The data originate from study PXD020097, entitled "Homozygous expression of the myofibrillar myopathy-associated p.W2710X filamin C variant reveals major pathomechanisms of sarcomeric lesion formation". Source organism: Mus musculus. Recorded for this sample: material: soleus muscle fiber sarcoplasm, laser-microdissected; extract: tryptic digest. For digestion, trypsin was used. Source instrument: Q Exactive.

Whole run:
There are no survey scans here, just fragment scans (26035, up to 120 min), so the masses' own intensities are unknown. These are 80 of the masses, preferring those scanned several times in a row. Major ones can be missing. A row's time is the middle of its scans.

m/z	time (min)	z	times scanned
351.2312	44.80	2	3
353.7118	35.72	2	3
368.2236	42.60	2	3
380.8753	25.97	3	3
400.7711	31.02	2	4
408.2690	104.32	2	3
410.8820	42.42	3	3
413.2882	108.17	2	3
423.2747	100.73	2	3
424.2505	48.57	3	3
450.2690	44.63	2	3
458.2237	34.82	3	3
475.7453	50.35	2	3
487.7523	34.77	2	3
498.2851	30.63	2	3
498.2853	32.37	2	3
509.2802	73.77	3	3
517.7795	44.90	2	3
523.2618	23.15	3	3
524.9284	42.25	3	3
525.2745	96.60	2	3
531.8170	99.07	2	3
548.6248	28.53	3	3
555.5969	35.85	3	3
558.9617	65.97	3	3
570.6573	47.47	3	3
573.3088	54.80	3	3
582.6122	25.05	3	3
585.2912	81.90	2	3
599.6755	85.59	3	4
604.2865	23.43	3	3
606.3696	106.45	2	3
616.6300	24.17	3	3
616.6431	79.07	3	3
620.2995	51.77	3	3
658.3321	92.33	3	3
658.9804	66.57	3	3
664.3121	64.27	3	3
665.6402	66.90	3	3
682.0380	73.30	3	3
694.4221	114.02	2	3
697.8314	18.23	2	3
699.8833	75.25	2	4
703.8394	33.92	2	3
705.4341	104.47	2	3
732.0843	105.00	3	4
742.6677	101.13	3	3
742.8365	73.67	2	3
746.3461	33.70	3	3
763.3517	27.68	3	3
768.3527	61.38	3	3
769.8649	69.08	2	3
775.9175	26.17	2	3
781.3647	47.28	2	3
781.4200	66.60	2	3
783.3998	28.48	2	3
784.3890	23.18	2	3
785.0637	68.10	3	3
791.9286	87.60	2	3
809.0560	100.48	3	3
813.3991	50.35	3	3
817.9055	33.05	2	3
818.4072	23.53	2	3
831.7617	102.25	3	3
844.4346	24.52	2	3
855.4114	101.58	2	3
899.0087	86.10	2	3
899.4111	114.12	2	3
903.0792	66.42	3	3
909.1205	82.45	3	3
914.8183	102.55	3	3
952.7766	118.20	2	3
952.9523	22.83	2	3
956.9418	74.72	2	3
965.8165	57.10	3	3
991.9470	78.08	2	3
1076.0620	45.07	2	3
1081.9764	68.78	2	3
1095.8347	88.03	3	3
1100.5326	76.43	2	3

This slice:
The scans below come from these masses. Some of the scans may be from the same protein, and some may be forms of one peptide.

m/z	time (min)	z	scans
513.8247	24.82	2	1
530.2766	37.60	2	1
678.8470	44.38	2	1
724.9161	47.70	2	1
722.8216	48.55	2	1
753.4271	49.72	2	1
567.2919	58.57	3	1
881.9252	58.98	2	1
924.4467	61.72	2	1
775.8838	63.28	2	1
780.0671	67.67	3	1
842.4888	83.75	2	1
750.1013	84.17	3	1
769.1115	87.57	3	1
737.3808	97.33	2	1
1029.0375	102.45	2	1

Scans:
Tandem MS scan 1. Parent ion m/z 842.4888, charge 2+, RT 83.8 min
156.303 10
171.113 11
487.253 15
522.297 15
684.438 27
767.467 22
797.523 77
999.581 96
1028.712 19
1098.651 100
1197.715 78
Interpretation: SSAQLVVSDIPVVLTR (prob. 90%)
Protein: Obscurin (Obscn, A2AAJ9)
Identified fragments: [(487.25, "b5"), (684.44, "y6"), (797.52, "y7"), (999.58, "y9"), (1098.65, "y10"), (1197.72, "y11")]

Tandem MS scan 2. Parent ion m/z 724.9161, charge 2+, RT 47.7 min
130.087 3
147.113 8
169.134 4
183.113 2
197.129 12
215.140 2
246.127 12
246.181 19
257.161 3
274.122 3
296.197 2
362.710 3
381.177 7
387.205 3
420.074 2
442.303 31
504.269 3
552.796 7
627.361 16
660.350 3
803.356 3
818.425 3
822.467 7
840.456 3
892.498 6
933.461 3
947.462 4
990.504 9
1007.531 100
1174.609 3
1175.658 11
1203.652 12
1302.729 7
Interpretation: RPPLYPPADPVVK (prob. 99%)
Protein: Obscurin (Obscn, A2AAJ9)
Identified fragments: [(130.09, "y1-17"), (147.11, "y1"), (169.13, "internal PV-28"), (197.13, "internal PV"), (246.18, "y2"), (296.20, "internal PVV"), (362.71, "b6(2+)"), (381.18, "internal PPAD"), (442.30, "y4"), (504.27, "b9(2+)"), (552.80, "b10(2+)"), (627.36, "b5"), (822.47, "y8"), (892.50, "b8"), (990.50, "b9-17"), (1007.53, "b9"), (1175.66, "a11"), (1203.65, "b11"), (1302.73, "b12")]

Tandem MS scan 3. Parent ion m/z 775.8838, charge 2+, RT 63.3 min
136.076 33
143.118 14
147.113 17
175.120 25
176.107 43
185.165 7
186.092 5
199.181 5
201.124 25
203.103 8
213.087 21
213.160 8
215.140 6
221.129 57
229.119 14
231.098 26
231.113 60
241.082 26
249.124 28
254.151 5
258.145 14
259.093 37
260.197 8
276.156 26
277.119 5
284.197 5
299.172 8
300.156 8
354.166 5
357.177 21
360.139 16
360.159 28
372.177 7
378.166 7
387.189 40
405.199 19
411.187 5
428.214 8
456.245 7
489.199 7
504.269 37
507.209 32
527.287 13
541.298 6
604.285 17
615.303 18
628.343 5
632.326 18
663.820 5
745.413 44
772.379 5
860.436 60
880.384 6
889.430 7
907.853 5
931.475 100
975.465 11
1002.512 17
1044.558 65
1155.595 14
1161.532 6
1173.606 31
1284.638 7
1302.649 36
Interpretation: FTEELADLQVEEK (prob. 99%)
Protein: Obscurin (Obscn, A2AAJ9)
Identified fragments: [(147.11, "y1"), (201.12, "internal DL-28"), (203.10, "internal TE-28"), (213.09, "internal TE-18"), (221.13, "a2"), (229.12, "internal DL"), (231.10, "internal TE"), (231.11, "b2-18"), (241.08, "internal EE-18"), (249.12, "b2"), (258.15, "y2-18"), (259.09, "internal EE"), (276.16, "y2"), (300.16, "internal LAD"), (354.17, "internal EEL-18"), (357.18, "internal DLQ"), (360.14, "internal TEE"), (360.16, "b3-18"), (372.18, "internal EEL"), (378.17, "b3"), (387.19, "y3-18"), (405.20, "y3"), (428.21, "internal ADLQ"), (456.25, "internal DLQV"), (489.20, "b4-18"), (504.27, "y4"), (507.21, "b4"), (615.30, "y5-17"), (632.33, "y5"), (745.41, "y6"), (860.44, "y7"), (931.48, "y8"), (1044.56, "y9"), (1155.60, "y10-18"), (1173.61, "y10"), (1284.64, "y11-18"), (1302.65, "y11")]

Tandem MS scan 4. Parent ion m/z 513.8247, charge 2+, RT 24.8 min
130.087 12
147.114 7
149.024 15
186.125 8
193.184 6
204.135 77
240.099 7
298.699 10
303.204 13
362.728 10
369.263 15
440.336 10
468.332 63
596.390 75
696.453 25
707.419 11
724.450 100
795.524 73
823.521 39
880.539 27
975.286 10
Interpretation: RLVVQQVGK (prob. 99%)
Protein: Obscurin (Obscn, A2AAJ9)
Identified fragments: [(130.09, "y1-17"), (147.11, "y1"), (186.13, "y2-18"), (204.14, "y2"), (298.70, "b5(2+)"), (303.20, "y3"), (362.73, "b6(2+)"), (369.26, "b3"), (440.34, "a4"), (468.33, "b4"), (596.39, "b5"), (696.45, "a6"), (707.42, "b6-17"), (724.45, "b6"), (795.52, "a7"), (823.52, "b7"), (880.54, "b8")]

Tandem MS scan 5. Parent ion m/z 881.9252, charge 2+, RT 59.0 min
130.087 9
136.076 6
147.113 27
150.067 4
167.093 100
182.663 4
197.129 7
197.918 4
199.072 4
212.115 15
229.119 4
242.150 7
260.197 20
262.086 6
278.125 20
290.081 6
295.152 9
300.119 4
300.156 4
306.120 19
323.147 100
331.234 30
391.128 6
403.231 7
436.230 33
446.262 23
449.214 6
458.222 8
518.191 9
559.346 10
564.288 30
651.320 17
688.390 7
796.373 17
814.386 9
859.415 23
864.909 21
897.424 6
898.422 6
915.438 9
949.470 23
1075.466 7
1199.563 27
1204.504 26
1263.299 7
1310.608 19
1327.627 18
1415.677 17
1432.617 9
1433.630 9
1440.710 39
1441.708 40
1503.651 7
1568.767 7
Interpretation: H[+57.0215]QIQSYTC[+57.0215]EIDALK (prob. 70%) / [+57.0215]-HQIQSYTC[+57.0215]EIDALK (prob. 20%)
These differ only in where the modification sits.
Protein: Desmin (Des, P31001)
Identified fragments (best match): [(130.09, "y1-17"), (136.08, "immonium Y"), (147.11, "y1"), (167.09, "a1"), (229.12, "internal ID"), (242.15, "internal QI"), (260.20, "y2"), (262.09, "internal TC[+57.0215]"), (290.08, "internal C[+57.0215]E"), (295.15, "a2"), (300.16, "internal IDA"), (306.12, "b2-17"), (323.15, "b2"), (331.23, "y3"), (391.13, "internal TC[+57.0215]E"), (436.23, "b3"), (446.26, "y4"), (449.21, "b7-18(2+)"), (458.22, "b7(2+)"), (518.19, "internal C[+57.0215]EID"), (559.35, "y5"), (564.29, "b4"), (651.32, "b5"), (688.39, "y6"), (796.37, "b6-18"), (814.39, "b6"), (897.42, "b7-18"), (898.42, "b7-18+i"), (915.44, "b7"), (949.47, "y8"), (1075.47, "b8"), (1199.56, "y10"), (1204.50, "b9"), (1310.61, "y11-17"), (1327.63, "y11"), (1432.62, "b11"), (1433.63, "b11+i"), (1440.71, "y12"), (1441.71, "y12+i"), (1503.65, "b12"), (1568.77, "y13")]

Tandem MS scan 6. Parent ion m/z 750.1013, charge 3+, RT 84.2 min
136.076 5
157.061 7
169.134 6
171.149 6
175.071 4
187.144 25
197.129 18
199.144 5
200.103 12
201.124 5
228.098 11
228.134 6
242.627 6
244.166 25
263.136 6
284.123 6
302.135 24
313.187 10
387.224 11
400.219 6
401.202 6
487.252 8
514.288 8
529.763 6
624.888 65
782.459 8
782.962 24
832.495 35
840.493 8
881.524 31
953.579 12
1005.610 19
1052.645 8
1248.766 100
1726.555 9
Interpretation: SSAQLVVSDIPVVLTRPLEPK (prob. 90%)
Protein: Obscurin (Obscn, A2AAJ9)
Identified fragments: [(157.06, "b2-18"), (169.13, "internal PV-28"), (171.15, "internal VV-28"), (175.07, "b2"), (197.13, "internal PV"), (199.14, "internal VV"), (200.10, "internal AQ"), (228.10, "b3-18"), (244.17, "y2"), (284.12, "internal VSD-18"), (302.14, "internal VSD"), (313.19, "internal AQL"), (400.22, "internal SAQL"), (401.20, "internal VVSD"), (487.25, "b5"), (624.89, "y11(2+)"), (782.46, "y14(2+)"), (840.49, "y7"), (881.52, "y16(2+)"), (953.58, "y8"), (1052.65, "y9"), (1248.77, "y11")]

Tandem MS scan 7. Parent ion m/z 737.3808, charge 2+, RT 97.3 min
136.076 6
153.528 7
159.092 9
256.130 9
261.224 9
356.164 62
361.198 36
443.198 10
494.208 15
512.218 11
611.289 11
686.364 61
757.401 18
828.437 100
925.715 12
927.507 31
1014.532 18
Interpretation: C[+57.0215]VLSSVAAPVEWR (prob. 99%)
Protein: Obscurin (Obscn, A2AAJ9)
Identified fragments: [(159.09, "immonium W"), (361.20, "y2"), (686.36, "y5"), (757.40, "y6"), (828.44, "y7"), (927.51, "y8"), (1014.53, "y9")]

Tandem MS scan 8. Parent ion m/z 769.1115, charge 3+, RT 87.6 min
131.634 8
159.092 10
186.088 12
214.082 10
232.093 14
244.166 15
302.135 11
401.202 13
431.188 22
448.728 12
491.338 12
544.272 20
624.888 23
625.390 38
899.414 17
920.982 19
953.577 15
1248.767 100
Interpretation: [+57.0215]-SSAQLVVSDIPVVLTRPLEPK (prob. 40%)
Protein: Obscurin (Obscn, A2AAJ9), if the peptide is right
Identified fragments: [(214.08, "b2-18"), (232.09, "b2"), (244.17, "y2"), (302.14, "internal VSD"), (401.20, "internal VVSD"), (431.19, "b4"), (544.27, "b5"), (624.89, "y11(2+)"), (953.58, "y8"), (1248.77, "y11")]

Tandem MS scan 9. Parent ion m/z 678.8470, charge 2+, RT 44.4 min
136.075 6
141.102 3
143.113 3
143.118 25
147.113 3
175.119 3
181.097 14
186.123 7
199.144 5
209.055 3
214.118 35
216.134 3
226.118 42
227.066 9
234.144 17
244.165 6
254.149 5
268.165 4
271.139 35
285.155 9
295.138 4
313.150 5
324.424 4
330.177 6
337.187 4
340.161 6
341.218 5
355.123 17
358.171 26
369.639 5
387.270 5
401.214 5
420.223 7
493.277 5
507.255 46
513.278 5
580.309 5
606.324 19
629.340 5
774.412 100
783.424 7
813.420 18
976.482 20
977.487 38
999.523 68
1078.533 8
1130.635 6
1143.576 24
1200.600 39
Interpretation: [+57.0215]-VGGSPQPAVSWSK (prob. 85%)
Protein: Obscurin (Obscn, A2AAJ9)
Identified fragments: [(147.11, "y1"), (186.12, "a2"), (214.12, "b2"), (216.13, "y2-18"), (226.12, "internal PQ"), (234.14, "y2"), (268.17, "internal PAV"), (271.14, "b3"), (295.14, "internal SPQ-18"), (313.15, "internal SPQ"), (330.18, "y6-18(2+)"), (340.16, "b4-18"), (358.17, "b4"), (420.22, "y3"), (493.28, "internal PQPAV"), (507.26, "y4"), (580.31, "internal PQPAVS"), (606.32, "y5"), (774.41, "y7"), (999.52, "y9"), (1143.58, "y11"), (1200.60, "y12")]

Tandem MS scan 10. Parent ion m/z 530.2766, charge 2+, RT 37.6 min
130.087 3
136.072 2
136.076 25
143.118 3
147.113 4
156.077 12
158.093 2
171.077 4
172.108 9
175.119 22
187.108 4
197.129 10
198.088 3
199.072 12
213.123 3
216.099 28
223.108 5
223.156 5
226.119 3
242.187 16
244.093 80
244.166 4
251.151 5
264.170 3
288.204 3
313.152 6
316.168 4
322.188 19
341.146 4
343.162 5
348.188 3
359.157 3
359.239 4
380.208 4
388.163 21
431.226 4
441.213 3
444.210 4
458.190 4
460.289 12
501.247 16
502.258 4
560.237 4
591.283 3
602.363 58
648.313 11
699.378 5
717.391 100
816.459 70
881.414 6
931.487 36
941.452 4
Interpretation: [+57.0215]-ADVDAATLAR (prob. 80%)
Protein: Desmin (Des, P31001), if the peptide is right
Identified fragments: [(158.09, "y1-17"), (175.12, "y1"), (216.10, "a2"), (244.09, "b2"), (343.16, "b3"), (359.16, "internal DAAT"), (359.24, "y3"), (458.19, "b4"), (460.29, "y4"), (602.36, "y6"), (699.38, "y7-18"), (717.39, "y7"), (816.46, "y8"), (931.49, "y9")]

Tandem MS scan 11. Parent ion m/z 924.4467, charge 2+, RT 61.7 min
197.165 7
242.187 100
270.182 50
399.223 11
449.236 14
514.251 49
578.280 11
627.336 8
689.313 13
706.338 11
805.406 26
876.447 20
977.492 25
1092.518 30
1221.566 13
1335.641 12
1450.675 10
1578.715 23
Interpretation: [+57.0215]-VIEDLEDTAVQEGSSAK (prob. 70%)
Protein: Obscurin (Obscn, A2AAJ9), if the peptide is right
Identified fragments: [(242.19, "a2"), (270.18, "b2"), (399.22, "b3"), (449.24, "y5"), (514.25, "b4"), (578.28, "y6"), (627.34, "b5"), (689.31, "y7-17"), (706.34, "y7"), (805.41, "y8"), (876.45, "y9"), (977.49, "y10"), (1092.52, "y11"), (1221.57, "y12"), (1578.72, "y15")]

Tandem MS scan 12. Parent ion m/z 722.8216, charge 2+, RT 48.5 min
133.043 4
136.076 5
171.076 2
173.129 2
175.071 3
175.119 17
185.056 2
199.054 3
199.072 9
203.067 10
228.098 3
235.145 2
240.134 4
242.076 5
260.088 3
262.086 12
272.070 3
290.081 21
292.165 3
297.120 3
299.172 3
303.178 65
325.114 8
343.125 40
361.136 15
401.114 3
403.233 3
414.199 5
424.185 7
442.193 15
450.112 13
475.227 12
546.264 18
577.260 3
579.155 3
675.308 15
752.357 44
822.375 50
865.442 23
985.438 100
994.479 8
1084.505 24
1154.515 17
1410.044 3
Interpretation: DSGTVYFEAGDQR (prob. 99%)
Protein: Obscurin (Obscn, A2AAJ9)
Identified fragments: [(136.08, "immonium Y"), (175.07, "a2"), (175.12, "y1"), (185.06, "b2-18"), (203.07, "b2"), (242.08, "b3-18"), (260.09, "b3"), (303.18, "y2"), (343.13, "b4-18"), (361.14, "b4"), (442.19, "b5-18"), (475.23, "y4"), (546.26, "y5"), (675.31, "y6"), (822.38, "y7"), (985.44, "y8"), (1084.51, "y9")]

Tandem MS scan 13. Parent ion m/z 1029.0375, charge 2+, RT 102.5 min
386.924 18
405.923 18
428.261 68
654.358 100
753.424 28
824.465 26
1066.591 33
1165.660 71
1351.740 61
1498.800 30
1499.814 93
Interpretation: TGDTAIFWVELAVPEGPVR (prob. 90%)
Protein: Obscurin (Obscn, A2AAJ9)
Identified fragments: [(428.26, "y4"), (654.36, "y6"), (753.42, "y7"), (824.47, "y8"), (1066.59, "y10"), (1165.66, "y11"), (1351.74, "y12"), (1498.80, "y13")]

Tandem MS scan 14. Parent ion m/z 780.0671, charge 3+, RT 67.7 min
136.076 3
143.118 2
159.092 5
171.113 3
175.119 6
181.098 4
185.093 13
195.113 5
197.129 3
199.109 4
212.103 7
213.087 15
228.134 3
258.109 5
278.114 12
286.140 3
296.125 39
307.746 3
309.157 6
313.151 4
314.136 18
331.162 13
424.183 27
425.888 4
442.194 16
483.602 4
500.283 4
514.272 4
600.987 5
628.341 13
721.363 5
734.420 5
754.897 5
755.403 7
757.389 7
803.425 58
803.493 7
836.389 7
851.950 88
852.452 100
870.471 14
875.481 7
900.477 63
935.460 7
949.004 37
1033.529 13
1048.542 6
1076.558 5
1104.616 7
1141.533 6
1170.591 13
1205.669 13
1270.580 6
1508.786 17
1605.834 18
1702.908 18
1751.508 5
Interpretation: DPTQPPPPPLQHYLEQPVER (prob. 99%)
Protein: Obscurin (Obscn, A2AAJ9)
Identified fragments: [(136.08, "immonium Y"), (171.11, "internal PT-28"), (175.12, "y1"), (181.10, "internal PT-18"), (185.09, "a2"), (195.11, "internal PP"), (197.13, "internal PV"), (199.11, "internal PT"), (213.09, "b2"), (258.11, "internal EQ"), (286.14, "a3"), (296.13, "b3-18"), (314.14, "b3"), (424.18, "b4-18"), (442.19, "b4"), (500.28, "y4"), (628.34, "y5"), (754.90, "y12(2+)"), (755.40, "y12(2+)+i"), (757.39, "y6"), (803.43, "y13(2+)"), (851.95, "y14(2+)"), (852.45, "y7-18"), (870.47, "y7"), (900.48, "y15(2+)"), (949.00, "y16(2+)"), (1033.53, "y8"), (1170.59, "y9"), (1508.79, "y12"), (1605.83, "y13"), (1702.91, "y14")]

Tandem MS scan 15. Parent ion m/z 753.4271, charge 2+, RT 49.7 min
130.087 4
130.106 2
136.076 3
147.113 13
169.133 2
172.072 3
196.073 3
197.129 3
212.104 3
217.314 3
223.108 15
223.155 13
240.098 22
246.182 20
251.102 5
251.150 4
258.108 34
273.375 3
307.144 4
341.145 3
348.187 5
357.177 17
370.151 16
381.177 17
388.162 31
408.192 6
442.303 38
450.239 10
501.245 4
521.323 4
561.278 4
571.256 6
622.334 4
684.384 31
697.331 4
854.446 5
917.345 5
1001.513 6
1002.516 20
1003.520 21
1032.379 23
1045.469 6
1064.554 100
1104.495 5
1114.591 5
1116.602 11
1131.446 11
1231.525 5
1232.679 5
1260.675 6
Interpretation: [+57.0215]-RPPLYPPADPVVK (prob. 30%)
Protein: Obscurin (Obscn, A2AAJ9), if the peptide is right
Identified fragments: [(130.09, "y1-17"), (136.08, "immonium Y"), (147.11, "y1"), (246.18, "y2"), (381.18, "internal PPAD"), (442.30, "y4"), (521.32, "b4"), (622.33, "b11-17(2+)"), (684.38, "b5"), (1064.55, "b9"), (1232.68, "a11"), (1260.68, "b11")]

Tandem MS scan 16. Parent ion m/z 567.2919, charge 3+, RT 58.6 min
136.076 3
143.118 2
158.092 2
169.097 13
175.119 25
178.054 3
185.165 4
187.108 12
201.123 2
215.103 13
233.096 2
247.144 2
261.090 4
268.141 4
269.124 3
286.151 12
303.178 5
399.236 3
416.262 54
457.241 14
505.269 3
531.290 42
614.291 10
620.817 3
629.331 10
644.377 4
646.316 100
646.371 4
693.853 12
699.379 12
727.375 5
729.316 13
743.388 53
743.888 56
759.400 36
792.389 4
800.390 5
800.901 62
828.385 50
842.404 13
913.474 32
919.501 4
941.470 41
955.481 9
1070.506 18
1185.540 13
Interpretation: VDVERDNLIDDLQR (prob. 99%)
Protein: Desmin (Des, P31001)
Identified fragments: [(158.09, "y1-17"), (175.12, "y1"), (187.11, "a2"), (215.10, "b2"), (286.15, "y2-17"), (303.18, "y2"), (399.24, "y3-17"), (416.26, "y3"), (531.29, "y4"), (620.82, "y10-17(2+)"), (629.33, "y10(2+)"), (646.32, "y5"), (693.85, "y11(2+)"), (743.39, "y12(2+)"), (743.89, "y12(2+)+i"), (759.40, "y6"), (792.39, "y13-17(2+)"), (800.39, "a7"), (800.90, "y13(2+)"), (828.39, "b7"), (913.47, "a8"), (941.47, "b8")]

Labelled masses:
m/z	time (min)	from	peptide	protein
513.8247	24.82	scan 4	RLVVQQVGK	Obscn
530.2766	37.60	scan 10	[+57.0215]-ADVDAATLAR (uncertain)	Des, if the peptide is right
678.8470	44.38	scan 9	[+57.0215]-VGGSPQPAVSWSK	Obscn
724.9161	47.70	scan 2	RPPLYPPADPVVK	Obscn
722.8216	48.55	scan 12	DSGTVYFEAGDQR	Obscn
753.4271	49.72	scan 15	[+57.0215]-RPPLYPPADPVVK (only a guess)	Obscn, if the peptide is right
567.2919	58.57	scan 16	VDVERDNLIDDLQR	Des
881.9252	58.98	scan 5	H[+57.0215]QIQSYTC[+57.0215]EIDALK (site uncertain)	Des
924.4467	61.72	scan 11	[+57.0215]-VIEDLEDTAVQEGSSAK (uncertain)	Obscn, if the peptide is right
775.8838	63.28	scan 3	FTEELADLQVEEK	Obscn
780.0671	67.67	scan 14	DPTQPPPPPLQHYLEQPVER	Obscn
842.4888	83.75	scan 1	SSAQLVVSDIPVVLTR	Obscn
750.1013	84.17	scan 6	SSAQLVVSDIPVVLTRPLEPK	Obscn
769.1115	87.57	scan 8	[+57.0215]-SSAQLVVSDIPVVLTRPLEPK (only a guess)	Obscn, if the peptide is right
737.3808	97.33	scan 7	C[+57.0215]VLSSVAAPVEWR	Obscn
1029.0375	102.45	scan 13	TGDTAIFWVELAVPEGPVR	Obscn

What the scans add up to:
- Scans 1, 2, 3, 4, 6, 7, 9, 12, 13 and 14: 10 peptides of Obscurin (Obscn, A2AAJ9). These scans cover residues 132-144, 432-450, 508-520, 2023-2031, 2890-2910, 3350-3362, 3504-3516, 3638-3650 and 6765-6784 of its 8886 residues. Scans 8, 11 and 15 may belong here too.
- Scans 5 and 16: 2 peptides of Desmin (Des, P31001). These scans cover residues 175-188 and 325-338 of its 469 residues. Scan 10 may belong here too.